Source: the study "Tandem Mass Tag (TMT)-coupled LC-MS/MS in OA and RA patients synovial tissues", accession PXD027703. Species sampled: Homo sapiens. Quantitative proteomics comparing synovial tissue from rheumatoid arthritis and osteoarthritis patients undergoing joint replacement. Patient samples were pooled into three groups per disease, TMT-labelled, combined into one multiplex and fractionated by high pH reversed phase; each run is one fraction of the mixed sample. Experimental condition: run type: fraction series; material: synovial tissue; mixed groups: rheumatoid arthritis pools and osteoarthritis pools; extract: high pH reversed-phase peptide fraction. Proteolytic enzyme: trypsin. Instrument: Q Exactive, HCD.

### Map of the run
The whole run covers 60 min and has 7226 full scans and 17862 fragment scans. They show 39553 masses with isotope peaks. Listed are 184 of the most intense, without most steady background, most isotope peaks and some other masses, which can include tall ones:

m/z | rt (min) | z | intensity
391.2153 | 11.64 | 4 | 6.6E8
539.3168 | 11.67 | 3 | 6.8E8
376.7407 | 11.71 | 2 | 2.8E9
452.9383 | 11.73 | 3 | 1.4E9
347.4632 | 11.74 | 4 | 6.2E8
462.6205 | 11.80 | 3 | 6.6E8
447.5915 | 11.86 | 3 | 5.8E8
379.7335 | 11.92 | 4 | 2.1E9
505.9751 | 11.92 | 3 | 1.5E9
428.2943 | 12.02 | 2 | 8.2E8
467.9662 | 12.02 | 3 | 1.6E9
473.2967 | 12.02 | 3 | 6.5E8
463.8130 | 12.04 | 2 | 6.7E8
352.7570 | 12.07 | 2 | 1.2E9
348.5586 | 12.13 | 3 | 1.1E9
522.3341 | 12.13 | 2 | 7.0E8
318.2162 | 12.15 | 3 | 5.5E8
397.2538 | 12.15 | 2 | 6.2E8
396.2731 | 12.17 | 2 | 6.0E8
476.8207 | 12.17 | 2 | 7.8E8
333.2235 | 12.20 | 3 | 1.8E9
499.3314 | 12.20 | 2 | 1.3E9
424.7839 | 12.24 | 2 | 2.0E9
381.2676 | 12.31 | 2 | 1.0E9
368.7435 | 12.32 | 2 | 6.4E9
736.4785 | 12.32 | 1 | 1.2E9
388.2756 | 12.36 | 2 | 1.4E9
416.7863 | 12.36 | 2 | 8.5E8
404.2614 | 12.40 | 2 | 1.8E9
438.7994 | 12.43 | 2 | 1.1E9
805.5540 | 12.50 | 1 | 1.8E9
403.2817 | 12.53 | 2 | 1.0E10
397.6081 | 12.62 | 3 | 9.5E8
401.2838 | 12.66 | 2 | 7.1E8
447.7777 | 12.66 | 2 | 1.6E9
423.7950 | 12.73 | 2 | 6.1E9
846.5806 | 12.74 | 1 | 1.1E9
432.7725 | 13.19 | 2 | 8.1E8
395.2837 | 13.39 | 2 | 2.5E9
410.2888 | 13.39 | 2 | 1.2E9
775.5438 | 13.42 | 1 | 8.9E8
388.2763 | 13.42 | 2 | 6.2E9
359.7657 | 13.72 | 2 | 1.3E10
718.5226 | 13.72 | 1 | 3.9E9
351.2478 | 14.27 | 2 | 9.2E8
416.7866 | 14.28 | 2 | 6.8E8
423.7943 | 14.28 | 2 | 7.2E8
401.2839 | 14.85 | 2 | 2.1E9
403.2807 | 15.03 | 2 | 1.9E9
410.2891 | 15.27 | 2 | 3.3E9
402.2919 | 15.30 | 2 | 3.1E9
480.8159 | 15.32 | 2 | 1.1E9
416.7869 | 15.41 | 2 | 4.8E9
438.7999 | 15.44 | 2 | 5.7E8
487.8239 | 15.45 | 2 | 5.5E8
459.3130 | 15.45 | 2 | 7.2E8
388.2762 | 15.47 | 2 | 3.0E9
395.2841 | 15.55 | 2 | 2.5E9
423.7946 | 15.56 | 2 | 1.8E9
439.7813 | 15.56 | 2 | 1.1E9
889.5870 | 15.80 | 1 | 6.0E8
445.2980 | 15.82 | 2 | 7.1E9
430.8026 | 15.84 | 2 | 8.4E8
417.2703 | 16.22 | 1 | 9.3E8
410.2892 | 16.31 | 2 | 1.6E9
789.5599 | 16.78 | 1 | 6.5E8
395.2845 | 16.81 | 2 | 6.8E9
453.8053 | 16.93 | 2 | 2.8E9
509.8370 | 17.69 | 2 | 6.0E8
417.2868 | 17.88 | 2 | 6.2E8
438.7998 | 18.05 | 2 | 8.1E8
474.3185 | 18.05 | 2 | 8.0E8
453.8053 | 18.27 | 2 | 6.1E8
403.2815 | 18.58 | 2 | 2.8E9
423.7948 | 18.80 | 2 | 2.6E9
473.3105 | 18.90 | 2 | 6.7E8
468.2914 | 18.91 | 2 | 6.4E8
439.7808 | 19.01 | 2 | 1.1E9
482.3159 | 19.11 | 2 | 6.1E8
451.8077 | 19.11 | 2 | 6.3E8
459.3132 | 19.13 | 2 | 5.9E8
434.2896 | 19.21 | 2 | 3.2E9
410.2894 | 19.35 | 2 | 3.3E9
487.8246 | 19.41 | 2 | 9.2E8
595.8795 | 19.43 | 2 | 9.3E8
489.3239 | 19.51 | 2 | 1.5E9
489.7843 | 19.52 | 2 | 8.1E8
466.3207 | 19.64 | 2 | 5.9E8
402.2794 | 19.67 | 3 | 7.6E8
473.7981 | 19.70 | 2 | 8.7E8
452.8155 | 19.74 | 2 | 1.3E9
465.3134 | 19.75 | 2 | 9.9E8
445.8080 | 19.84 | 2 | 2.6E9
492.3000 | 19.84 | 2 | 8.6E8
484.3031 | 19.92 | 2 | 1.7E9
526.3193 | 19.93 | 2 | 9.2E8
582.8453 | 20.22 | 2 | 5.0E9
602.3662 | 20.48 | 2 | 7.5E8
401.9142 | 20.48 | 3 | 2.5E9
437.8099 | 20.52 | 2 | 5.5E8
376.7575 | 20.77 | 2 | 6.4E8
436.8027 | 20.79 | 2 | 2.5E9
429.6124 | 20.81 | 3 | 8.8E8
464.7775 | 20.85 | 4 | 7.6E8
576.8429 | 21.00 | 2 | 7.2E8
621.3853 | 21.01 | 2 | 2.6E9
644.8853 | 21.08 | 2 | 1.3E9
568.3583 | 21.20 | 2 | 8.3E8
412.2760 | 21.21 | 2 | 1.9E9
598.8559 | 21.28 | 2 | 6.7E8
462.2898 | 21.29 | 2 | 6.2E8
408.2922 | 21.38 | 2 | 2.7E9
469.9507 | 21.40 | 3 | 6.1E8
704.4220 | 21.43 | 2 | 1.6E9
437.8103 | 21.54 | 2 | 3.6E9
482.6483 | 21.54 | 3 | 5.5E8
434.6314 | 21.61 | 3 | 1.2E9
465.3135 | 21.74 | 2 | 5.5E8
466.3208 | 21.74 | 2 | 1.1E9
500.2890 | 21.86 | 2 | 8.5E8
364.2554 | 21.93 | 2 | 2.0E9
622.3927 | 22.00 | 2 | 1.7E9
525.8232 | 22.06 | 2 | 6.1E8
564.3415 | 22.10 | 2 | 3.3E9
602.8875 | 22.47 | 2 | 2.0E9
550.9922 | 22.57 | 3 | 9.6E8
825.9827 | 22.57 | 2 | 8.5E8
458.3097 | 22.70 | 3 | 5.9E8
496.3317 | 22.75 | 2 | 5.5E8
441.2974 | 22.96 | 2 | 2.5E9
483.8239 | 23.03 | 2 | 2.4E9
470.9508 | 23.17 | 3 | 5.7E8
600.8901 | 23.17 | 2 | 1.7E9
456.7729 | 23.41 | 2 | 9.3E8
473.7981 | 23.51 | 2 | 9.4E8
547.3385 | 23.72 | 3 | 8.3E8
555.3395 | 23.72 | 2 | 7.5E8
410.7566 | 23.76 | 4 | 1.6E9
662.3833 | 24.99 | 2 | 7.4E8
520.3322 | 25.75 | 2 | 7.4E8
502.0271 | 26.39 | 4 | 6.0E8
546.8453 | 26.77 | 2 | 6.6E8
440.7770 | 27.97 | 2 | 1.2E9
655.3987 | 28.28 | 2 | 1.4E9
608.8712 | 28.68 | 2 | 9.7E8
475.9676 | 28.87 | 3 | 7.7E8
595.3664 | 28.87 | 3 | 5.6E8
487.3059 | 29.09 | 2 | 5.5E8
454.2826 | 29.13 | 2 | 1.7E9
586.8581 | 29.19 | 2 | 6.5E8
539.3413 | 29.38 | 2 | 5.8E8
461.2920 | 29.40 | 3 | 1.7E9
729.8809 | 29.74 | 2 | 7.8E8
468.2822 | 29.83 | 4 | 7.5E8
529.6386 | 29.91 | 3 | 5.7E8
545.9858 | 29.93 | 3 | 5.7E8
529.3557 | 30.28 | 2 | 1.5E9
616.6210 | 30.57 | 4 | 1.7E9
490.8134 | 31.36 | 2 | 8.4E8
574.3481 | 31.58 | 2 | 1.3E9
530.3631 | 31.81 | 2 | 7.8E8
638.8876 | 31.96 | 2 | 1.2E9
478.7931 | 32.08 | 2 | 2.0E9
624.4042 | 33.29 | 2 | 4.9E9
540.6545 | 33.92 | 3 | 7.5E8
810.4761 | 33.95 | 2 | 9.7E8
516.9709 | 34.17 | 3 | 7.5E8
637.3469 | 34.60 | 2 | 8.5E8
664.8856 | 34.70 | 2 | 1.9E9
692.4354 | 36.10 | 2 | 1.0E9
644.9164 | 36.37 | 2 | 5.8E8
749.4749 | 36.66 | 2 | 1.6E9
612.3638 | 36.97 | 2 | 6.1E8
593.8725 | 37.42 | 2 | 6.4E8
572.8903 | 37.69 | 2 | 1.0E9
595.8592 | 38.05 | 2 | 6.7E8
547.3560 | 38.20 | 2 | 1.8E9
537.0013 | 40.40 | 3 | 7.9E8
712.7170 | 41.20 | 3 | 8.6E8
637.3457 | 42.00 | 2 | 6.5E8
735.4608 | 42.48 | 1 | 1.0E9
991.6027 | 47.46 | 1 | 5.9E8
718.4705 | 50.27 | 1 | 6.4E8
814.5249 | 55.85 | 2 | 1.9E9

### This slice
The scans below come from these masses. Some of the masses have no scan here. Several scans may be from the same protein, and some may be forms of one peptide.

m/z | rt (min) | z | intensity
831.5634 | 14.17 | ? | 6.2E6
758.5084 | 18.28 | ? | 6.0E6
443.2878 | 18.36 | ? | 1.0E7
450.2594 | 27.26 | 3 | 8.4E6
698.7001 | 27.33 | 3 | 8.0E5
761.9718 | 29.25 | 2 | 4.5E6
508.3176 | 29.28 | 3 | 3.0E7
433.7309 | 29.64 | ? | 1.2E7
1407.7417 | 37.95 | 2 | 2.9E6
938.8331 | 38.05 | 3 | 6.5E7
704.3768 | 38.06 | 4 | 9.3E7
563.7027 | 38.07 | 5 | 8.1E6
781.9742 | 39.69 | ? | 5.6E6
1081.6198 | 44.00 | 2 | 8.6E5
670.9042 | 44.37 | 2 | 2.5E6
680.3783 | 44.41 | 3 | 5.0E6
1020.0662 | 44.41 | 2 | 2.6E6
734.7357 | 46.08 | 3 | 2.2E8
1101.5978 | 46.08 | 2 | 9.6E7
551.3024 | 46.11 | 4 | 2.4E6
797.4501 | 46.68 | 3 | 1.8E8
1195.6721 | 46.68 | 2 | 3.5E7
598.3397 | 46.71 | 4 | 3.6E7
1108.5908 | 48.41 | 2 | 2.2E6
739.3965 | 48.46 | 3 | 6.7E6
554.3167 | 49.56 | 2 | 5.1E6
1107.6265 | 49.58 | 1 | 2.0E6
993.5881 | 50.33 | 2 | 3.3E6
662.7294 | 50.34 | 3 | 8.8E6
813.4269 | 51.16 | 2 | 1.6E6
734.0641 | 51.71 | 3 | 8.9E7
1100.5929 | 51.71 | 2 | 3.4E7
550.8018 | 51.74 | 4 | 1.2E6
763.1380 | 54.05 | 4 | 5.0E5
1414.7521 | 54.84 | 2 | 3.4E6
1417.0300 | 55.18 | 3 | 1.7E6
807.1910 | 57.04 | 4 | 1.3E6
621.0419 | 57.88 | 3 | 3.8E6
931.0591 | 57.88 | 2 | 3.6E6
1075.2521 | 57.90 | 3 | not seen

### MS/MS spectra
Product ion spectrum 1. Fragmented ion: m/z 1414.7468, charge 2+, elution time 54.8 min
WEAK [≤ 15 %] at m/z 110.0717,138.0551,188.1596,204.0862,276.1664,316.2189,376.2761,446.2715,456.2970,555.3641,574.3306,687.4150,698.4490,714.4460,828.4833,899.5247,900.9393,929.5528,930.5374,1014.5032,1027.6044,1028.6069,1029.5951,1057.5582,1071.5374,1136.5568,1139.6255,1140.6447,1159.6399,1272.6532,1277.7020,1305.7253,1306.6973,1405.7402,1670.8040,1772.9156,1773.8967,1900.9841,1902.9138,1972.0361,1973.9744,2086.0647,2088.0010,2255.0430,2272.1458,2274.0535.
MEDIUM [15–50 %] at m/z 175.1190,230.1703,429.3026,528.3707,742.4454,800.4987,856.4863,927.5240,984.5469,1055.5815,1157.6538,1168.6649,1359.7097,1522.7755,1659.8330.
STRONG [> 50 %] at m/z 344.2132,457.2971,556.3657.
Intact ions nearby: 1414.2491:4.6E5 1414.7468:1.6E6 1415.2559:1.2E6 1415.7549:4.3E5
Fragment assignments:
110.0717	imm. H
175.1190	y1
230.1703	intact tag
276.1664	y2
316.2189	a1
344.2132	b1
429.3026	a2
446.2715	y4
457.2971	b2
528.3707	a3
556.3657	b3
574.3306	y5
687.4150	y6
714.4460	a4
742.4454	b4
800.4987	y7
856.4863	b5
899.5247	a6
927.5240	b6
984.5469	b7
1014.5032	b16^2
1028.6069	y9
1055.5815	b8
1157.6538	y10
1168.6649	b9
1305.7253	b10
1359.7097	y12
1405.7402	prec-NH3^2
1522.7755	y13
1659.8330	y14
1772.9156	y15
1900.9841	y17
2086.0647	y19
2272.1458	y20
Interpretation: (tmt)-NLVWNAGALHYSDEVEIIQGLTR isolated at M+1, high, 99%
From: Collagen alpha-1(VI) chain (COL6A1, P12109)

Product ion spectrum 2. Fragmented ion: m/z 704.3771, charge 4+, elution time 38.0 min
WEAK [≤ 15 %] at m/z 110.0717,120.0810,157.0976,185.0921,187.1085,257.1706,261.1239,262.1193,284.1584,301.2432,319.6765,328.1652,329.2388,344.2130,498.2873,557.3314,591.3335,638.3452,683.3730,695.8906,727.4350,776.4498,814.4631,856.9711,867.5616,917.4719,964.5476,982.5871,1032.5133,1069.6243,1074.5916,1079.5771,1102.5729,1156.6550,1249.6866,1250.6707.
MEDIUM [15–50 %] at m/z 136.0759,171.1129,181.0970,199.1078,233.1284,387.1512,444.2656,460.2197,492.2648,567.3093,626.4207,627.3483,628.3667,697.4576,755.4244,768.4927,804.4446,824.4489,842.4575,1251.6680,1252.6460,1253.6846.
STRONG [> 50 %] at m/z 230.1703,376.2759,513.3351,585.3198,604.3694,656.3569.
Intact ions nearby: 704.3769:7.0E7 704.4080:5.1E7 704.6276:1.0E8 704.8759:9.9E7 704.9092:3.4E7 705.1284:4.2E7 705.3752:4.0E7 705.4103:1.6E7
Fragment assignments:
110.0717	imm. H
120.0810	imm. F
136.0759	imm. Y
157.0976	internal SP-CO
171.1129	internal AV
181.0970	internal PT-H2O
185.0921	internal SP
187.1085	internal VS
199.1078	internal PT
230.1703	intact tag
233.1284	internal PY-CO
257.1706	y2^2
261.1239	internal PY
262.1193	internal FN
284.1584	internal VSP
344.2130	b2
376.2759	y1
387.1512	internal PSSD
460.2197	internal PTFN
498.2873	b4
513.3351	y2
567.3093	b5-H2O
585.3198	b5
626.4207	y3
638.3452	b6-H2O
656.3569	b6
697.4576	y4
727.4350	a7
755.4244	b7
768.4927	y5
814.4631	a8
824.4489	b8-H2O
842.4575	b8
867.5616	y6
982.5871	y7
1069.6243	y8
1102.5729	b10
1156.6550	y9
Interpretation: (tmt)-GGPGSAVSPYPTFNPSSDVAALHK(tmt), high, 99%
From: Annexin A1 (ANXA1, P04083)

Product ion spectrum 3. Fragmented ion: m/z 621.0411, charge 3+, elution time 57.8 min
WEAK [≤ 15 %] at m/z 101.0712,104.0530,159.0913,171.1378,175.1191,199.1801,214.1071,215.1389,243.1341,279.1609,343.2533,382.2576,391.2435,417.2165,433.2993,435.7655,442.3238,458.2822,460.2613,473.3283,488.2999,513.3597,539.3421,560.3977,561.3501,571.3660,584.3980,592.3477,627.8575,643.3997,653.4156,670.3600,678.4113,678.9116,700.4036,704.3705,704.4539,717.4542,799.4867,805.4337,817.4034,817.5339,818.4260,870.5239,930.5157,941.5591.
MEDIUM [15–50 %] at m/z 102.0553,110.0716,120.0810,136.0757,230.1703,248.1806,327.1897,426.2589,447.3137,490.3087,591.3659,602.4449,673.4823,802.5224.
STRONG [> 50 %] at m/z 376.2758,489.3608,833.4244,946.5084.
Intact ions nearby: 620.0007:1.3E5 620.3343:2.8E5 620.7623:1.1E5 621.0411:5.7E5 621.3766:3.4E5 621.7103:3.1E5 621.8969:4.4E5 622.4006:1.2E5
Fragment assignments:
102.0553	imm. E
120.0810	imm. F
230.1703	intact tag
376.2758	y1
460.2613	b2
489.3608	y2
602.4449	y3
673.4823	y4
802.5224	y5
805.4337	a5
833.4244	b5
946.5084	b6
Interpretation: (tmt)-ETPFELIEALLK(tmt), high, 99%
From: ATP-dependent RNA helicase A (DHX9, Q08211)

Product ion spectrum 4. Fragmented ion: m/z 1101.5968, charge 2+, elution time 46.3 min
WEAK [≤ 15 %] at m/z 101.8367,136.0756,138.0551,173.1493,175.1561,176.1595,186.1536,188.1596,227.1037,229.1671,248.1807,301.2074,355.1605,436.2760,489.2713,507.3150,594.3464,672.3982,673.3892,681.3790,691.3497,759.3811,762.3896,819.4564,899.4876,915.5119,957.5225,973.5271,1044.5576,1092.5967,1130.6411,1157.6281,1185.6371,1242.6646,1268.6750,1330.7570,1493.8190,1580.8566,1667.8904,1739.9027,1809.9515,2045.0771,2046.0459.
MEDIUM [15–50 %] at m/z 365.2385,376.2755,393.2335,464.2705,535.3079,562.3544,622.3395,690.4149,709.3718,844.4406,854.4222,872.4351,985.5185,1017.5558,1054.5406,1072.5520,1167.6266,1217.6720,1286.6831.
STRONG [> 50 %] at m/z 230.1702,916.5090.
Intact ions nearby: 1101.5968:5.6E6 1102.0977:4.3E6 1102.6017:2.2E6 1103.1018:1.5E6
Fragment assignments:
136.0756	imm. Y
227.1037	internal PE
230.1702	intact tag
355.1605	internal PEQ
365.2385	a1
376.2755	y1
393.2335	b1
436.2760	a2
464.2705	b2
507.3150	a3
535.3079	b3
562.3544	y2
594.3464	a4
622.3395	b4
672.3982	y3-H2O
673.3892	y3-NH3
681.3790	a5
690.4149	y3
709.3718	b5
819.4564	y4
844.4406	a6
854.4222	b6-H2O
872.4351	b6
899.4876	y5-NH3
916.5090	y5
957.5225	a7
985.5185	b7
1017.5558	y6
1044.5576	a8
1054.5406	b8-H2O
1072.5520	b8
1092.5967	prec-H2O^2
1130.6411	y7
1167.6266	b9-H2O
1185.6371	b9
1217.6720	y8
1268.6750	b10-H2O
1286.6831	b10
1330.7570	y9
1493.8190	y10
1580.8566	y11
1667.8904	y12
1809.9515	y14
Interpretation: (tmt)-YAASSYLSLTPEQWK(tmt), high, 99%
From: Immunoglobulin lambda-1 light chain (P0DOX8) (or a close relative)

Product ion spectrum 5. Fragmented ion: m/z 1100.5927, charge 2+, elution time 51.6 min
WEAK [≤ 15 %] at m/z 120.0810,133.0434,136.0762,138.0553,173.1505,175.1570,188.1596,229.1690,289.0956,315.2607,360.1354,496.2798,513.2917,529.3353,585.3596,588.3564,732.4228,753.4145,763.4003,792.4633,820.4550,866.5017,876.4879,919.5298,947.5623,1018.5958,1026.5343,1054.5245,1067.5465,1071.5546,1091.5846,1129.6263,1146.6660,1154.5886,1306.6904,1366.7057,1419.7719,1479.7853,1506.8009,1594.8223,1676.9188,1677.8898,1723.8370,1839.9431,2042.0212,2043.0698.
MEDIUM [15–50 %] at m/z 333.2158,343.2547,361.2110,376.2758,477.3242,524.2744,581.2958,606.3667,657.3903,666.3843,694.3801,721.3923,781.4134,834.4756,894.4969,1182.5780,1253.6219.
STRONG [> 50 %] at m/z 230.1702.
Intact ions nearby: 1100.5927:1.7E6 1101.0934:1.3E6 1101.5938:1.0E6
Fragment assignments:
133.0434	imm. C(cam)
136.0762	imm. Y
230.1702	intact tag
289.0956	internal C(cam)Q
333.2158	a1
360.1354	internal C(cam)QA
361.2110	b1
376.2758	y1
477.3242	y2
496.2798	a2
524.2744	b2
581.2958	b3
588.3564	y3-H2O
606.3667	y3
666.3843	a4
694.3801	b4
721.3923	y4
753.4145	a5
763.4003	b5-H2O
781.4134	b5
834.4756	y5
866.5017	a6
876.4879	b6-H2O
894.4969	b6
947.5623	y6
1018.5958	y7
1026.5343	a7
1054.5245	b7
1091.5846	prec-H2O^2
1129.6263	y8-NH3
1146.6660	y8
1154.5886	a8
1182.5780	b8
1253.6219	b9
1306.6904	y9
1366.7057	b10
1419.7719	y10
1479.7853	b11
1506.8009	y11
1594.8223	b12
1676.9188	y13
Interpretation: (tmt)-MYGISLC(cam)QAILDETK(tmt), high, 99%
From: Annexin A1 (ANXA1, P04083)

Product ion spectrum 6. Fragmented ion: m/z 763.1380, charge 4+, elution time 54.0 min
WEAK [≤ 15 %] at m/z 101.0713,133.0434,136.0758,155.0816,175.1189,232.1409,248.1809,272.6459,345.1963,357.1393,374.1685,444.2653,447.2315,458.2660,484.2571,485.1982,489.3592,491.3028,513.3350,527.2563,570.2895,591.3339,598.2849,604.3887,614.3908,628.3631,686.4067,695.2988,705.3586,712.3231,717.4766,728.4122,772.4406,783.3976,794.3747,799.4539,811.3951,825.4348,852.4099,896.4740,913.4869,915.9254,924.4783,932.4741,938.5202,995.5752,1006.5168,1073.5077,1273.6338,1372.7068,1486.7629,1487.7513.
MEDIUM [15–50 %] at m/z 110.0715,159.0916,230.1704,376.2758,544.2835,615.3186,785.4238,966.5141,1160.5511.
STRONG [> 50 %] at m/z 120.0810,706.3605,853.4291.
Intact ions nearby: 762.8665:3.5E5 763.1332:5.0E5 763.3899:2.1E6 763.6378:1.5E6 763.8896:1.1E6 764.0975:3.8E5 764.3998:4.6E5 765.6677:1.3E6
Fragment assignments:
101.0713	imm. Q
120.0810	imm. F
133.0434	imm. C(cam)
155.0816	internal PG
175.1189	y1
230.1704	intact tag
232.1409	y2
272.6459	y5^2
345.1963	b1
357.1393	internal PGSD
444.2653	b2
447.2315	y4
485.1982	internal PGSDQ
527.2563	y5-NH3
544.2835	y5
591.3339	b3
598.2849	internal PGSDQL
615.3186	y6
706.3605	b4
728.4122	y7
785.4238	y8
825.4348	a5
853.4291	b5
913.4869	y9
938.5202	a6
966.5141	b6
1073.5077	y10
1160.5511	y11
1273.6338	y12
1372.7068	y13
Interpretation: (tmt)-DVFDFIPGSDQLNVISC(cam)QGLAPSQGR, high, 99%
From: Collagen alpha-1(VI) chain (COL6A1, P12109)

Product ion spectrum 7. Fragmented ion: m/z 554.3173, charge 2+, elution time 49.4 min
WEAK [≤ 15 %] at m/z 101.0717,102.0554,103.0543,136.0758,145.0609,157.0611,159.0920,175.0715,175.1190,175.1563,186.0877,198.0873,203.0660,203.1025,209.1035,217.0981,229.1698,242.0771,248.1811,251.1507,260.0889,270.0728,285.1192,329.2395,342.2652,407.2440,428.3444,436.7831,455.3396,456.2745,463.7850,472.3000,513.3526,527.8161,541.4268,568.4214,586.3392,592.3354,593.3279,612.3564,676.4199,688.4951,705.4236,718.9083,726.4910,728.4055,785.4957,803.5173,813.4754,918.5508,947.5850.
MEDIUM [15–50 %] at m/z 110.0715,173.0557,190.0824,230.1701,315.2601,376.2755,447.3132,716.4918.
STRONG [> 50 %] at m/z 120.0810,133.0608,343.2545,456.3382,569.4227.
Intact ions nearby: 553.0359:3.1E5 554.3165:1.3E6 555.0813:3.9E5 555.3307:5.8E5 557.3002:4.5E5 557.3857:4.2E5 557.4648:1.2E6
Fragment assignments:
120.0810	imm. F
133.0608	y1
173.0557	y2-NH3
175.0715	internal SD-CO
190.0824	y2
203.0660	internal SD
230.1701	intact tag
242.0771	internal SDG-H2O
260.0889	internal SDG
315.2601	a1
343.2545	b1
428.3444	a2
456.3382	b2
541.4268	a3
569.4227	b3
688.4951	a4
716.4918	b4
803.5173	b5
918.5508	b6
Interpretation: (tmt)-LLLFSDGN, high, 99%
From: Collagen alpha-1(VI) chain (COL6A1, P12109)

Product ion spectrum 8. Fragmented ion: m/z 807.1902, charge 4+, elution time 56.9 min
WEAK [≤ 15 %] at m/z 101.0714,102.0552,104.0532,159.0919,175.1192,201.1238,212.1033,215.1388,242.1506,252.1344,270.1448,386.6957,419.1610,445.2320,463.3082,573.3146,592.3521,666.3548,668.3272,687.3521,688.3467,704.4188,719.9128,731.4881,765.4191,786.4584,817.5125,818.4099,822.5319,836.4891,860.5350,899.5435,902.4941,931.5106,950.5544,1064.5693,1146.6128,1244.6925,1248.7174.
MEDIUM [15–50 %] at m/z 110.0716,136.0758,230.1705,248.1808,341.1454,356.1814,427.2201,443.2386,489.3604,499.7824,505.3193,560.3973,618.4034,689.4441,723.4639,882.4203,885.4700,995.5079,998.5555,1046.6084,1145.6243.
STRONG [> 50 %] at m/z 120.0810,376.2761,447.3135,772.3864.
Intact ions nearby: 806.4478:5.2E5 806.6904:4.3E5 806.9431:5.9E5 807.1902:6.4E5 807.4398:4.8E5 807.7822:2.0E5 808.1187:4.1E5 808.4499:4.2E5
Fragment assignments:
101.0714	imm. Q
102.0552	imm. E
120.0810	imm. F
201.1238	internal SI
230.1705	intact tag
242.1506	internal LQ
376.2761	y1
447.3135	y2
560.3973	y3
689.4441	y4
772.3864	b5
885.4700	b6
950.5544	y6
998.5555	b7
1145.6243	b8
1244.6925	b9
1248.7174	y9
Interpretation: (tmt)-C(cam)GPIDLLFVLDSSESIGLQNFEIAK(tmt) isolated at M+2, fairly high, 90%
From: Collagen alpha-1(VI) chain (COL6A1, P12109)

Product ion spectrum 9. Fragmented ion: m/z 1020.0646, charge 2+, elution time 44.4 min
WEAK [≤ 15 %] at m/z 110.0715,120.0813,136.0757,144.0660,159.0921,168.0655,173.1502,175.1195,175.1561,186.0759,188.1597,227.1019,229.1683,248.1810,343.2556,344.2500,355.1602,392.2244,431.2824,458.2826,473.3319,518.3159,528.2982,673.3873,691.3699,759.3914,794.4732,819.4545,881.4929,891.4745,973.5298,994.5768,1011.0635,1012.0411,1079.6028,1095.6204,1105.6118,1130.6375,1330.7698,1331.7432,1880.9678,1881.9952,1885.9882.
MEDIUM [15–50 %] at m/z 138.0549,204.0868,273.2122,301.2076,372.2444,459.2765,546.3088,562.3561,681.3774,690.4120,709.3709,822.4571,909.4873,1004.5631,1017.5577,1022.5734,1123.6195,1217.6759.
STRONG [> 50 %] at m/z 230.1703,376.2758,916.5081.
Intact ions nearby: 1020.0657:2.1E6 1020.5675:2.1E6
Compared with scan 4, the neutral mass is about 163.06 Da lighter. Shared peaks include scan 4's y1, y2, y3, y4, y5, y6, y7 and y8. Shifted by that mass: that scan's b2 to 301.2076 (b1 here), b3 to 372.2444 (b2 here), b4 to 459.2765 (b3 here), b5 to 546.3088 (b4 here), b6 to 709.3709 (b5 here).
Fragment assignments:
136.0757	imm. Y
159.0921	imm. W
227.1019	internal PE
230.1703	intact tag
273.2122	a1
301.2076	b1
344.2500	a2
355.1602	internal PEQ
372.2444	b2
376.2758	y1
431.2824	a3
459.2765	b3
518.3159	a4
528.2982	b4-H2O
546.3088	b4
562.3561	y2
673.3873	y3-NH3
681.3774	a5
690.4120	y3
709.3709	b5
819.4545	y4
822.4571	b6
881.4929	a7
891.4745	b7-H2O
909.4873	b7
916.5081	y5
994.5768	a8
1004.5631	b8-H2O
1011.0635	prec-H2O^2
1017.5577	y6
1022.5734	b8
1095.6204	a9
1105.6118	b9-H2O
1123.6195	b9
1130.6375	y7
1217.6759	y8
Interpretation: (tmt)-AASSYLSLTPEQWK(tmt), high, 99%
From: Immunoglobulin lambda-1 light chain (P0DOX8) (or a close relative)

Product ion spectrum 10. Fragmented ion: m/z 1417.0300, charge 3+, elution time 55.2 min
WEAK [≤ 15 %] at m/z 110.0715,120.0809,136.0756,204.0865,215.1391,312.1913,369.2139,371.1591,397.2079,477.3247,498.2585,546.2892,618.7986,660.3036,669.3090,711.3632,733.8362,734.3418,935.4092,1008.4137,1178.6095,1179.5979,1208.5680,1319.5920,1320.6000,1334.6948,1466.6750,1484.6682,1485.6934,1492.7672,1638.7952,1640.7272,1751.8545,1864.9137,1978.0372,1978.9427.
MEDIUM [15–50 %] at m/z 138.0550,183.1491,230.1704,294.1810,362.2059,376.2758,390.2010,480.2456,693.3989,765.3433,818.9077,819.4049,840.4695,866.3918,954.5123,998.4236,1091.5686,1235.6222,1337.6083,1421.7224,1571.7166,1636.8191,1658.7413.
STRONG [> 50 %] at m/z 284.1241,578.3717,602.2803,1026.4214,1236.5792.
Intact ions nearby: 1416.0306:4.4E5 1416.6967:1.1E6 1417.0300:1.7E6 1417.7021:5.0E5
Fragment assignments:
110.0715	imm. H
120.0809	imm. F
136.0756	imm. Y
215.1391	internal IT
230.1704	intact tag
284.1241	internal PAD
294.1810	internal PIT-H2O
312.1913	internal PIT
362.2059	a1
371.1591	internal SPAD
376.2758	y1
390.2010	b1
397.2079	internal PADI
477.3247	y2
498.2585	internal PADIT
546.2892	y7^2
578.3717	y3
602.2803	b3
693.3989	y4
711.3632	y11^2
765.3433	b4
818.9077	y14^2
819.4049	y14^2 M+1
840.4695	y5
866.3918	b5
954.5123	y6
998.4236	a6
1008.4137	b6-H2O
1026.4214	b6
1091.5686	y7
1178.6095	y8
1235.6222	y9
1319.5920	b9-H2O
1320.6000	b9-H2O M+1
1334.6948	y10
1337.6083	b9
1421.7224	y11
1466.6750	b10-H2O
1484.6682	b10
1492.7672	y12
1571.7166	b11
1636.8191	y14
1640.7272	b12-H2O
1658.7413	b12
1751.8545	y15
1864.9137	y16
Interpretation: (tmt)-C(cam)PDYTC(cam)PITFSSPADITILLDGSASVGSHNFDTTK(tmt) isolated at M+3, high, 99%
From: Collagen alpha-1(VI) chain (COL6A1, P12109)

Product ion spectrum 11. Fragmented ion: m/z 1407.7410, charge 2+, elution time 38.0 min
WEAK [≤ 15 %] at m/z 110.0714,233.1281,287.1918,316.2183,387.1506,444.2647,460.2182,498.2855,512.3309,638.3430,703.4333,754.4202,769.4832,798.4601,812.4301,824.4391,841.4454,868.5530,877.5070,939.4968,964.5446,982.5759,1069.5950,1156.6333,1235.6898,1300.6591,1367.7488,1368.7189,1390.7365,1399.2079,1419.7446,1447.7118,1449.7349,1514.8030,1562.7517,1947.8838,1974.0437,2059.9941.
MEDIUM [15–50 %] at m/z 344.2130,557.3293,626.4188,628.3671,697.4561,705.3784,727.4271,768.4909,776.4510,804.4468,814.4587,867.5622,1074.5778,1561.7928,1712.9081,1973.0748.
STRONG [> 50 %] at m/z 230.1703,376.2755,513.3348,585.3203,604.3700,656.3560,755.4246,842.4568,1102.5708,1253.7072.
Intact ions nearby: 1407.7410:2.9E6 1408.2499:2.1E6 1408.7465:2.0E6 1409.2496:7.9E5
Same neutral mass as scan 2, in a different charge state and at about the same time. Shared peaks include that scan's b8, b10, y1, y2, y3, y4, y5 and y6.
Fragment assignments:
110.0714	imm. H
230.1703	intact tag
287.1918	b1
316.2183	a2
344.2130	b2
376.2755	y1
387.1506	internal PSSD
460.2182	internal PTFN
498.2855	b4
513.3348	y2
585.3203	b5
626.4188	y3
638.3430	b6-H2O
656.3560	b6
697.4561	y4
727.4271	a7
755.4246	b7
768.4909	y5
814.4587	a8
824.4391	b8-H2O
842.4568	b8
867.5622	y6
1074.5778	a10
1102.5708	b10
1235.6898	y10-H2O
1253.7072	y10
1300.6591	b12
1367.7488	y11
1514.8030	y12
1561.7928	b14
1712.9081	y14
Interpretation: (tmt)-GGPGSAVSPYPTFNPSSDVAALHK(tmt), high, 99%
From: Annexin A1 (ANXA1, P04083)

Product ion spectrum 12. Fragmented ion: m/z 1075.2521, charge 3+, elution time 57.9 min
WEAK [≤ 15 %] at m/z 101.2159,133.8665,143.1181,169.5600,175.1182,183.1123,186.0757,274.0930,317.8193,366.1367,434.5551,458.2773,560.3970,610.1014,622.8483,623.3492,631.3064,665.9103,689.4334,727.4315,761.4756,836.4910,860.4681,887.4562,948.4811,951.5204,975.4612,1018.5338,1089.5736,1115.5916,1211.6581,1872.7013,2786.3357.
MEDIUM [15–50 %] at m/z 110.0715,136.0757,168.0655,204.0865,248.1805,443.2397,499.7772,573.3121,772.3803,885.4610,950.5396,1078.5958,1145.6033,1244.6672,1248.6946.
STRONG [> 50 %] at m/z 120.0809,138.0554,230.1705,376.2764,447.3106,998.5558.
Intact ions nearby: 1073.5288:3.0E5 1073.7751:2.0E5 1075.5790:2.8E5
Fragment assignments:
120.0809	imm. F
376.2764	y1
447.3106	y2
560.3970	y3
689.4334	y4
772.3803	b5
836.4910	y5
885.4610	b6
950.5396	y6
998.5558	b7
1078.5958	y7
1145.6033	b8
1244.6672	b9
1248.6946	y9
Interpretation: (tmt)-C(cam)GPIDLLFVLDSSESIGLQNFEIAK(tmt), high, 99%
From: Collagen alpha-1(VI) chain (COL6A1, P12109)

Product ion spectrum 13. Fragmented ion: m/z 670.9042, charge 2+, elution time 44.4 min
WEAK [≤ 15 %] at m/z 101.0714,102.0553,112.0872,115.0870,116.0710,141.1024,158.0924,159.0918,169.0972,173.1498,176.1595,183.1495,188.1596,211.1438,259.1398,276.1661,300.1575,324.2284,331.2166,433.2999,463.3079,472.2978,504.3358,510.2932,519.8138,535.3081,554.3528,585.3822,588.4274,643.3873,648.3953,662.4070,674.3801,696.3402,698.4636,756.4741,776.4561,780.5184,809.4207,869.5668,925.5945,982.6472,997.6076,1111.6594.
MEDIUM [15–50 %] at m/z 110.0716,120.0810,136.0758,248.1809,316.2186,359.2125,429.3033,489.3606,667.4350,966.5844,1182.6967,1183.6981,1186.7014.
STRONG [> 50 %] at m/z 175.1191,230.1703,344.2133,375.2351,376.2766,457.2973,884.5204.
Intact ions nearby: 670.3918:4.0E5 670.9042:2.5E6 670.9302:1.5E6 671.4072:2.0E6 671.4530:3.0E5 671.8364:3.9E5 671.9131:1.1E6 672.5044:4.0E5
Fragment assignments:
112.0872	imm. R-NH3
158.0924	y1-NH3
175.1191	y1
183.1495	internal IP-CO
211.1438	internal IP
230.1703	intact tag
259.1398	y2-NH3
276.1661	y2
300.1575	internal LAD
316.2186	a1
324.2284	internal IPL
344.2133	b1
375.2351	y3
429.3033	a2
457.2973	b2
510.2932	internal PLLAD
554.3528	b3
667.4350	b4
674.3801	y6
780.5184	b5
884.5204	y8
966.5844	b7
997.6076	y9
Interpretation: (tmt)-NIPLLADVTR, fairly high, 90%
From: Peroxiredoxin-2 (PRDX2, P32119)

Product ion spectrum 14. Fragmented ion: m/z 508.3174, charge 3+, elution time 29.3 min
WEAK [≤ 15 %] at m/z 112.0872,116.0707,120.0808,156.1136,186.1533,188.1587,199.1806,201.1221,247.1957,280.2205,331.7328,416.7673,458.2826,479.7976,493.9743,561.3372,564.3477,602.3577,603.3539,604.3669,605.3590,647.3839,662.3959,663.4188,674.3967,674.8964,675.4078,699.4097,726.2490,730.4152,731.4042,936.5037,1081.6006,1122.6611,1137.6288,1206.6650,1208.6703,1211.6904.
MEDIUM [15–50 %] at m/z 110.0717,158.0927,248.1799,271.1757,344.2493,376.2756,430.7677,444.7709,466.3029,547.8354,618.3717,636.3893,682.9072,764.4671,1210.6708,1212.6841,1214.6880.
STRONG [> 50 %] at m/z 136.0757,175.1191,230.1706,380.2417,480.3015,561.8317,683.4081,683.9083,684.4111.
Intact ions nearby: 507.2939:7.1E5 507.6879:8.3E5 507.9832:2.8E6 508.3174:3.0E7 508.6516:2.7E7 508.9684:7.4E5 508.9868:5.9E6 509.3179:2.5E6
Fragment assignments:
112.0872	imm. R-NH3
136.0757	imm. Y
158.0927	y1-NH3
175.1191	y1
201.1221	internal TV
230.1706	intact tag
271.1757	y2-NH3
380.2417	b3^2
430.7677	b4^2
480.3015	b5^2
561.8317	b6^2
564.3477	y4
618.3717	b7^2
663.4188	y5
764.4671	y6
936.5037	y8
1122.6611	b6
Interpretation: (tmt)-K(tmt)GDTVYILR, high, 99%
From: Sorbin and SH3 domain-containing protein 2 (SORBS2, O94875)

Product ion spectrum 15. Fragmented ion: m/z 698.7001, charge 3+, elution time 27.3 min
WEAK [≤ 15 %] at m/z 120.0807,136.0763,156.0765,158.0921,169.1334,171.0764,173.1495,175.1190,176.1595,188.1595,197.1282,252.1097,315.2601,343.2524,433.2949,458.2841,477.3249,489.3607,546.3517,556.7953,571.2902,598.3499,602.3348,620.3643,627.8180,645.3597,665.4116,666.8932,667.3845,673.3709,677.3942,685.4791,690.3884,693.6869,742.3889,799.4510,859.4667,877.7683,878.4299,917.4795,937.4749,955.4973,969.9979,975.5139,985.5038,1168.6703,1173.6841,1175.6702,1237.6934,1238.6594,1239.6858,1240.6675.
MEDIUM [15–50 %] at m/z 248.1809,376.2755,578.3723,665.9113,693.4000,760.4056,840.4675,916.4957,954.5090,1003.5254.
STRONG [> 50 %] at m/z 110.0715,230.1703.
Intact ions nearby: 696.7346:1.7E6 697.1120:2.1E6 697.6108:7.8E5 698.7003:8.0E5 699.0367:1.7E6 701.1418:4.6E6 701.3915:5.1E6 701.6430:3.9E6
Fragment assignments:
110.0715	imm. H
120.0807	imm. F
230.1703	intact tag
252.1097	internal HN
315.2601	a1
343.2524	b1
376.2755	y1
458.2841	b2
477.3249	y2
578.3723	y3
602.3348	b4
627.8180	b11^2
673.3709	b5
693.4000	y4
742.3889	b6-H2O
760.4056	b6
840.4675	y5
859.4667	b7
916.4957	b8
937.4749	y6-NH3
954.5090	y6
1003.5254	b9
Interpretation: (tmt)-LDGSASVGSHNFDTTK(tmt), high, 99%
From: Collagen alpha-1(VI) chain (COL6A1, P12109)

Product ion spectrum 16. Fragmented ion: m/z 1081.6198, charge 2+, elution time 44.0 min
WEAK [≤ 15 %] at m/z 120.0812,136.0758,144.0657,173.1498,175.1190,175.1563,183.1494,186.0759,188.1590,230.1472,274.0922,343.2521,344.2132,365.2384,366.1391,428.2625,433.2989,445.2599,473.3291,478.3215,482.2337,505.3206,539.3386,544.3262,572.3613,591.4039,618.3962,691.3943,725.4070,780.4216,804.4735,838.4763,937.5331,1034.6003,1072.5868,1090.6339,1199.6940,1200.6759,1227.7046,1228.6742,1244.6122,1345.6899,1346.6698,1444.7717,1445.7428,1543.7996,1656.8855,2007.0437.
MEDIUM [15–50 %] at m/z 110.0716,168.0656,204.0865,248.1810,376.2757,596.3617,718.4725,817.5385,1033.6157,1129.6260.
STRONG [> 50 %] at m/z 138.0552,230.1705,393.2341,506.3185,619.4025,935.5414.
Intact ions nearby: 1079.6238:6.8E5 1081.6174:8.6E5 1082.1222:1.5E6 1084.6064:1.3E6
Fragment assignments:
110.0716	imm. H
136.0758	imm. Y
230.1705	intact tag
365.2384	a1
376.2757	y1
393.2341	b1
478.3215	a2
506.3185	b2
539.3386	y2
591.4039	a3
596.3617	y3
619.4025	b3
718.4725	b4
725.4070	y4
817.5385	b5
935.5414	y6
1033.6157	b7
1072.5868	y7
1090.6339	b8
1129.6260	y8
1199.6940	a9
1227.7046	b9
1345.6899	y10
1444.7717	y11
Interpretation: (tmt)-YLIVVTDGHPLEGYK(tmt), high, 99%
From: Collagen alpha-1(VI) chain (COL6A1, P12109)

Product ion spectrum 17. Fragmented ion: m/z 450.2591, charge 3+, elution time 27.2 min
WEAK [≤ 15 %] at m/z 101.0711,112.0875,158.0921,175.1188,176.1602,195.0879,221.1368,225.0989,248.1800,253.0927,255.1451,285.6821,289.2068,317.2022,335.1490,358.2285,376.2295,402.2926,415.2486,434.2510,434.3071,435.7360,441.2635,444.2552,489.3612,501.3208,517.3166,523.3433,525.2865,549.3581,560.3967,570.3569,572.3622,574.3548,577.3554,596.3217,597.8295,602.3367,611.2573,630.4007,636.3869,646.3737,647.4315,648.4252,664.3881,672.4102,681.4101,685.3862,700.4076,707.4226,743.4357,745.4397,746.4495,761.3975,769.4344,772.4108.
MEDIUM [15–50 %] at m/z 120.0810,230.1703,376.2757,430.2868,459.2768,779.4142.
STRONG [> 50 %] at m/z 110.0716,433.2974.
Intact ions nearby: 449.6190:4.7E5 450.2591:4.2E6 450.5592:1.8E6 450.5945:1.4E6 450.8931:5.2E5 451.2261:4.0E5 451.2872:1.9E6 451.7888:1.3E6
Fragment assignments:
110.0716	imm. H
120.0810	imm. F
195.0879	internal HG
225.0989	internal DH-CO
230.1703	intact tag
253.0927	internal DH
285.6821	y3^2
289.2068	a1
317.2022	b1
376.2757	y1
402.2926	a2
430.2868	b2
433.2974	y2
444.2552	prec-H2O^3
549.3581	a3
570.3569	y3
577.3554	b3
646.3737	b4-H2O
664.3881	b4
685.3862	y4
761.3975	b5-H2O
772.4108	y5
779.4142	b5
Interpretation: (tmt)-SLFSDHGK(tmt), high, 99%
From: Histamine N-methyltransferase (HNMT, P50135)

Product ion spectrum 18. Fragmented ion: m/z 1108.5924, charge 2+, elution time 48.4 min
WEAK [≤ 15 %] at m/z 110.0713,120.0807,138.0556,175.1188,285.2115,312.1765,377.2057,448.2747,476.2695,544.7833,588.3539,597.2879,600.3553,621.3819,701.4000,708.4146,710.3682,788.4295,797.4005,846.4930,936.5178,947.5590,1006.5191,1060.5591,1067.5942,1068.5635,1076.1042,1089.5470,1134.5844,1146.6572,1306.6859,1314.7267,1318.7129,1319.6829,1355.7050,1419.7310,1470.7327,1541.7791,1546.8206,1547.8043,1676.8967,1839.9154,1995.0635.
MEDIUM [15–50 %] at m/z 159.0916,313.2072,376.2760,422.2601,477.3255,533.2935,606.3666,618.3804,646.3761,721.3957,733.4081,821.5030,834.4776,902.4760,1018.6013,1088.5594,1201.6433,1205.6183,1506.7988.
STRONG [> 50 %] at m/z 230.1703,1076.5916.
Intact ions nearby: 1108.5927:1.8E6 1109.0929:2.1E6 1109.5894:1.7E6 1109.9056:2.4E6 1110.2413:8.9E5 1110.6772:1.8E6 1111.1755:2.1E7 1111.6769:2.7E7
Relative to scan 5, the neutral mass is about 16.00 Da heavier. The peaks in common include scan 5's y4, y5, y6, y7, y8, y9, y11 and y13. Moved by the same mass: scan 5's b1 to 377.2057, b3 to 597.2879, b4 to 710.3682, b5 to 797.4005.
Fragment assignments:
230.1703	intact tag
376.2760	y1
377.2057	b1
476.2695	b2-CH4SO
477.3255	y2
533.2935	b3-CH4SO
588.3539	y3-H2O
597.2879	b3
606.3666	y3
646.3761	b4-CH4SO
710.3682	b4
721.3957	y4
733.4081	b5-CH4SO
797.4005	b5
834.4776	y5
846.4930	b6-CH4SO
947.5590	y6
1006.5191	b7-CH4SO
1018.6013	y7
1076.5916	prec-CH4SO^2
1134.5844	b8-CH4SO
1146.6572	y8
1205.6183	b9-CH4SO
1306.6859	y9
1506.7988	y11
1546.8206	b12-CH4SO
1676.8967	y13
Interpretation: (tmt)-M(ox)YGISLC(cam)QAILDETK(tmt), high, 99%
From: Annexin A1 (ANXA1, P04083)

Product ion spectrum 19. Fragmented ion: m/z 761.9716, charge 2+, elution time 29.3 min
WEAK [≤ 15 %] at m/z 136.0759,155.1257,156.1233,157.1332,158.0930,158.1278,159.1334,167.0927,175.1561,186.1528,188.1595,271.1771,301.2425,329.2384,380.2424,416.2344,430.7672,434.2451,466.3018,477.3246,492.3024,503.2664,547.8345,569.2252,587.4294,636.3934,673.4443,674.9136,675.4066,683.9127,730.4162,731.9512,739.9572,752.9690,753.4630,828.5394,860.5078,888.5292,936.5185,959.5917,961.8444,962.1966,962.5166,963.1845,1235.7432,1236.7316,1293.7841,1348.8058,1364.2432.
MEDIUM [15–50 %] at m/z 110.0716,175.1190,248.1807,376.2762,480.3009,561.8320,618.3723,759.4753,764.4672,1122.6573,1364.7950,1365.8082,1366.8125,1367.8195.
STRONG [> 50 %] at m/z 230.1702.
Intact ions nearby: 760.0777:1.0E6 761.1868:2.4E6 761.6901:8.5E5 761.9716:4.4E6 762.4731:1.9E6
Same neutral mass as scan 14, in a different charge state and at about the same time. Shared peaks include scan 14's b4^2, b5^2, b6, b6^2, b7^2, y1, y6 and y8.
Fragment assignments:
136.0759	imm. Y
158.0930	y1-NH3
175.1190	y1
230.1702	intact tag
271.1771	y2-NH3
430.7672	b4^2
480.3009	b5^2
561.8320	b6^2
587.4294	b1
618.3723	b7^2
674.9136	b8^2
752.9690	prec-H2O^2
753.4630	prec-NH3^2
759.4753	b3
764.4672	y6
936.5185	y8
959.5917	b5
1122.6573	b6
1235.7432	b7
Interpretation: (tmt)-K(tmt)GDTVYILR, high, 99%
From: Sorbin and SH3 domain-containing protein 2 (SORBS2, O94875)

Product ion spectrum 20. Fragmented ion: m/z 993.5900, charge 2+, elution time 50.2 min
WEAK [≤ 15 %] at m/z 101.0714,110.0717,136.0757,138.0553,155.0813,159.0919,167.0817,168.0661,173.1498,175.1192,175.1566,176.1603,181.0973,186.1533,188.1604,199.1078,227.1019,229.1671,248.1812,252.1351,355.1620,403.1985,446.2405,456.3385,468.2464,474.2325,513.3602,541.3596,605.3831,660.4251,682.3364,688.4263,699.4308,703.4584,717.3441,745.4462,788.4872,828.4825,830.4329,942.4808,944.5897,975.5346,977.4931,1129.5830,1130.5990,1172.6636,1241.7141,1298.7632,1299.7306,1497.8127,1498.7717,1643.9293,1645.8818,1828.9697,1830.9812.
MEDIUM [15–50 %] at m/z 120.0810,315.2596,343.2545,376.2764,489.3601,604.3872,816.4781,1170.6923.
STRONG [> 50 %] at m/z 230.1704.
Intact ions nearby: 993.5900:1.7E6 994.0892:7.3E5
Fragment assignments:
101.0714	imm. Q
120.0810	imm. F
181.0973	internal PT-H2O
199.1078	internal PT
227.1019	internal PE
230.1704	intact tag
315.2596	a1
343.2545	b1
355.1620	internal PEQ
376.2764	y1
403.1985	internal PTFG
468.2464	internal PEQL
474.2325	internal PTFGA
489.3601	y2
513.3602	a3
541.3596	b3
604.3872	y3
660.4251	a4
682.3364	internal PEQLVD
688.4263	b4
703.4584	y4
745.4462	b5
788.4872	a6
816.4781	b6
944.5897	y6
1170.6923	y8
1241.7141	y9
1298.7632	y10
1497.8127	b12
1643.9293	y13
Interpretation: (tmt)-LPTFGAPEQLVDLK(tmt), high, 99%
From: E3 ubiquitin/ISG15 ligase TRIM25 (TRIM25, Q14258)

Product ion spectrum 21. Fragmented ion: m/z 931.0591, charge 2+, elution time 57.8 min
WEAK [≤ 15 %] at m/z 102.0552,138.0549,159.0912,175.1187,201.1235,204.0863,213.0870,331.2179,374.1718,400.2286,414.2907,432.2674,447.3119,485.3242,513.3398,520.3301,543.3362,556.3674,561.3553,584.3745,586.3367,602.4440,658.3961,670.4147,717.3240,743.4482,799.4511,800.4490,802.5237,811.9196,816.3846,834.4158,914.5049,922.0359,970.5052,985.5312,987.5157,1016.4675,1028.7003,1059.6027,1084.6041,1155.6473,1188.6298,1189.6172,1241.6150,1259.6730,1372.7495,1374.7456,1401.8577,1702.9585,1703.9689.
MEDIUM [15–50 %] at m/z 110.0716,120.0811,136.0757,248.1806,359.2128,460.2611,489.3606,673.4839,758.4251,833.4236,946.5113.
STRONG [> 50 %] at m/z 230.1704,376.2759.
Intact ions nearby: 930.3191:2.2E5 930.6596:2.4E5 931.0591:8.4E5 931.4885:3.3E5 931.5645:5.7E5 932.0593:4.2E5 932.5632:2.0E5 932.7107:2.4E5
The same neutral mass as scan 3, at another charge and at about the same time. Recurring here: that scan's b2, b5, b6, y1, y2, y3, y4 and y5.
Fragment assignments:
102.0552	imm. E
120.0811	imm. F
230.1704	intact tag
331.2179	a1
359.2128	b1
374.1718	internal PFE
376.2759	y1
432.2674	a2
460.2611	b2
489.3606	y2
602.4440	y3
673.4839	y4
743.4482	y11-NH3^2
802.5237	y5
833.4236	b5
946.5113	b6
1028.7003	y7
1059.6027	b7
1188.6298	b8
1259.6730	b9
1372.7495	b10
1401.8577	y10
Interpretation: (tmt)-ETPFELIEALLK(tmt), high, 99%
From: ATP-dependent RNA helicase A (DHX9, Q08211)

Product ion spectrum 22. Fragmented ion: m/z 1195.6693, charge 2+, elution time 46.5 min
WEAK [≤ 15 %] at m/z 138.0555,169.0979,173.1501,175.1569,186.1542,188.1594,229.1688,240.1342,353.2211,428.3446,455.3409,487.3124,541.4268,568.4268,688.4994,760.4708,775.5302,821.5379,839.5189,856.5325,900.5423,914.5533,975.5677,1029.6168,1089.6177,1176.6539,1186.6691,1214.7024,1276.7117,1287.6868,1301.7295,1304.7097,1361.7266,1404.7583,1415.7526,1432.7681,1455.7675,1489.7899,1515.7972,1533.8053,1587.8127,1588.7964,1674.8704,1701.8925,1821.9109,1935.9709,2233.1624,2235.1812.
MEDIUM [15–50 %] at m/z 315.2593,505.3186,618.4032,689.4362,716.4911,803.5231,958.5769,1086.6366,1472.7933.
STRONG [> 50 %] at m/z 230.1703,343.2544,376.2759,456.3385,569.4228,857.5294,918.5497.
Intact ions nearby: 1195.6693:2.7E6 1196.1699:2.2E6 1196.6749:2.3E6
Relative to scan 7, the neutral mass is about 1282.70 Da heavier. Shared peaks include that scan's b1, b2, b3, b4, b5 and b6. Moved by the same mass: scan 7's y1 to 1415.7526 (y12 here), y2 to 1472.7933 (y13 here).
Fragment assignments:
169.0979	internal PA
230.1703	intact tag
240.1342	internal PAA
315.2593	a1
343.2544	b1
353.2211	internal PAAI
376.2759	y1
428.3446	a2
456.3385	b2
487.3124	y2-H2O
505.3186	y2
541.4268	a3
569.4228	b3
618.4032	y3
688.4994	a4
689.4362	y4
716.4911	b4
760.4708	y5
775.5302	a5
803.5231	b5
839.5189	y6-H2O
857.5294	y6
900.5423	b6-H2O
918.5497	b6
958.5769	y7
975.5677	b7
1029.6168	y8
1086.6366	y9
1089.6177	b8
1176.6539	b9
1186.6691	prec-H2O^2
1214.7024	y10
1276.7117	a10
1287.6868	b10-NH3
1301.7295	y11
1304.7097	b10
1361.7266	b11
1415.7526	y12
1432.7681	b12
1455.7675	y13-NH3
1472.7933	y13
1515.7972	b13-H2O
1533.8053	b13
1587.8127	y14
1674.8704	y15
1701.8925	b15
1821.9109	y16
Interpretation: (tmt)-LLLFSDGNSQGATPAAIEK(tmt), high, 99%
From: Collagen alpha-1(VI) chain (COL6A1, P12109)

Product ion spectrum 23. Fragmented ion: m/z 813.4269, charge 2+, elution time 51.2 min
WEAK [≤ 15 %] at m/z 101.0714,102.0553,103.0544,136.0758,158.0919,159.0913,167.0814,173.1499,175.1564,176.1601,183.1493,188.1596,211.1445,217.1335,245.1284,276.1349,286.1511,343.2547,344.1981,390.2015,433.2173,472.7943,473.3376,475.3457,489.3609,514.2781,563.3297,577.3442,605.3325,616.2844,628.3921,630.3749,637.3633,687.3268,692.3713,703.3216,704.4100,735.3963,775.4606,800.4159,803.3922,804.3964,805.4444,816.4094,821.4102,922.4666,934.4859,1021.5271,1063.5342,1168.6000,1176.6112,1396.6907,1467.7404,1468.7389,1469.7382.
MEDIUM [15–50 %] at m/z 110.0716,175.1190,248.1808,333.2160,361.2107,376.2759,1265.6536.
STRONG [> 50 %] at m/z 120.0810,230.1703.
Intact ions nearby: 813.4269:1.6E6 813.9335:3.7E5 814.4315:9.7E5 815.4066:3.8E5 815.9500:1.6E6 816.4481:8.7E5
Fragment assignments:
101.0714	imm. Q
102.0553	imm. E
120.0810	imm. F
158.0919	y1-NH3
175.1190	y1
217.1335	internal PF-CO
230.1703	intact tag
245.1284	internal PF
276.1349	internal FQ
286.1511	y2-NH3
333.2160	a1
344.1981	internal PFV
361.2107	b1
390.2015	internal ELF
433.2173	y3-NH3
563.3297	y4
577.3442	a3
605.3325	b3
692.3713	y5
804.3964	y6-NH3
805.4444	b5
821.4102	y6
922.4666	y7
934.4859	b6
1021.5271	y8
1063.5342	b7
1168.6000	y9
1176.6112	b8
1265.6536	y10
Interpretation: (tmt)-MPFVTEELFQR, fairly high, 90%
From: Valine--tRNA ligase (VARS1, P26640)

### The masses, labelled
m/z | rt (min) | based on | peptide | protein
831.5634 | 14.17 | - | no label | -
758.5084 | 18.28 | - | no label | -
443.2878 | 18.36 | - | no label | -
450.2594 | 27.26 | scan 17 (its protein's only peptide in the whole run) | (tmt)-SLFSDHGK(tmt) | HNMT (rests on one peptide)
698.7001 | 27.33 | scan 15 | (tmt)-LDGSASVGSHNFDTTK(tmt) | COL6A1
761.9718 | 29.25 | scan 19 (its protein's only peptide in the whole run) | (tmt)-K(tmt)GDTVYILR | SORBS2 (rests on one peptide)
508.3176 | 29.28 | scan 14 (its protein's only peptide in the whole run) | (tmt)-K(tmt)GDTVYILR | SORBS2 (rests on one peptide)
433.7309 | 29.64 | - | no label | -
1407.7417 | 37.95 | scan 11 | (tmt)-GGPGSAVSPYPTFNPSSDVAALHK(tmt) | ANXA1
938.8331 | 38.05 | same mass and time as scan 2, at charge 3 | (tmt)-GGPGSAVSPYPTFNPSSDVAALHK(tmt) | ANXA1
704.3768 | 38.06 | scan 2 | (tmt)-GGPGSAVSPYPTFNPSSDVAALHK(tmt) | ANXA1
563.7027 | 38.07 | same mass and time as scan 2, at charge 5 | (tmt)-GGPGSAVSPYPTFNPSSDVAALHK(tmt) | ANXA1
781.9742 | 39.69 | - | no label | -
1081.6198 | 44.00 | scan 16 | (tmt)-YLIVVTDGHPLEGYK(tmt) | COL6A1
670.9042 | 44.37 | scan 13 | (tmt)-NIPLLADVTR | PRDX2
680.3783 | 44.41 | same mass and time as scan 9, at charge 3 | (tmt)-AASSYLSLTPEQWK(tmt) | Immunoglobulin lambda-1 light chain (P0DOX8) (or a close relative)
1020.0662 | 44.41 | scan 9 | (tmt)-AASSYLSLTPEQWK(tmt) | Immunoglobulin lambda-1 light chain (P0DOX8) (or a close relative)
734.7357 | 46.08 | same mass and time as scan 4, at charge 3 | (tmt)-YAASSYLSLTPEQWK(tmt) | Immunoglobulin lambda-1 light chain (P0DOX8) (or a close relative)
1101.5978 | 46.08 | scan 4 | (tmt)-YAASSYLSLTPEQWK(tmt) | Immunoglobulin lambda-1 light chain (P0DOX8) (or a close relative)
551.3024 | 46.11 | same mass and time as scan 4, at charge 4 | (tmt)-YAASSYLSLTPEQWK(tmt) | Immunoglobulin lambda-1 light chain (P0DOX8) (or a close relative)
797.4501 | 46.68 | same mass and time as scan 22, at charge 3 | (tmt)-LLLFSDGNSQGATPAAIEK(tmt) | COL6A1
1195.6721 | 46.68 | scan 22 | (tmt)-LLLFSDGNSQGATPAAIEK(tmt) | COL6A1
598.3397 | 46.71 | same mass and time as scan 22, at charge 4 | (tmt)-LLLFSDGNSQGATPAAIEK(tmt) | COL6A1
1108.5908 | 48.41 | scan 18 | (tmt)-M(ox)YGISLC(cam)QAILDETK(tmt) | ANXA1
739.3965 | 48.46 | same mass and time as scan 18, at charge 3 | (tmt)-M(ox)YGISLC(cam)QAILDETK(tmt) | ANXA1
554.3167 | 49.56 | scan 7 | (tmt)-LLLFSDGN | COL6A1
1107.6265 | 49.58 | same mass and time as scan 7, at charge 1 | (tmt)-LLLFSDGN | COL6A1
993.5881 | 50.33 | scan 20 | (tmt)-LPTFGAPEQLVDLK(tmt) | TRIM25
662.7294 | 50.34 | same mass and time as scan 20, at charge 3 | (tmt)-LPTFGAPEQLVDLK(tmt) | TRIM25
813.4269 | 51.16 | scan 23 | (tmt)-MPFVTEELFQR | VARS1
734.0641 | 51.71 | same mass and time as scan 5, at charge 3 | (tmt)-MYGISLC(cam)QAILDETK(tmt) | ANXA1
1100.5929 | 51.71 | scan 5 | (tmt)-MYGISLC(cam)QAILDETK(tmt) | ANXA1
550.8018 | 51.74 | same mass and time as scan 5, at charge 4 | (tmt)-MYGISLC(cam)QAILDETK(tmt) | ANXA1
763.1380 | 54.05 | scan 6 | (tmt)-DVFDFIPGSDQLNVISC(cam)QGLAPSQGR | COL6A1
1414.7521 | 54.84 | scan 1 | (tmt)-NLVWNAGALHYSDEVEIIQGLTR isolated at M+1 | COL6A1
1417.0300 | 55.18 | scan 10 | (tmt)-C(cam)PDYTC(cam)PITFSSPADITILLDGSASVGSHNFDTTK(tmt) isolated at M+3 | COL6A1
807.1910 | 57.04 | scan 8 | (tmt)-C(cam)GPIDLLFVLDSSESIGLQNFEIAK(tmt) isolated at M+2 | COL6A1
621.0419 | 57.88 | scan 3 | (tmt)-ETPFELIEALLK(tmt) | DHX9
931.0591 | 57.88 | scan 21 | (tmt)-ETPFELIEALLK(tmt) | DHX9
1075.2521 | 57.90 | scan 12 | (tmt)-C(cam)GPIDLLFVLDSSESIGLQNFEIAK(tmt) | COL6A1

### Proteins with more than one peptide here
- Scans 1, 6, 7, 8, 10, 12, 15, 16 and 22: 8 peptides of Collagen alpha-1(VI) chain (COL6A1, P12109). These scans cover residues 83-105, 152-166, 611-635, 758-783, 815-849 and 939-957 of its 1028 residues.
- Scans 2, 5, 11 and 18: 2 peptides of Annexin A1 (ANXA1, P04083). These scans cover residues 30-53 and 318-332 of its 346 residues.
- Scans 4 and 9: 2 peptides of Immunoglobulin lambda-1 light chain (P0DOX8). These scans cover residues 176-190 of its 216 residues. Each could also come from a close relative.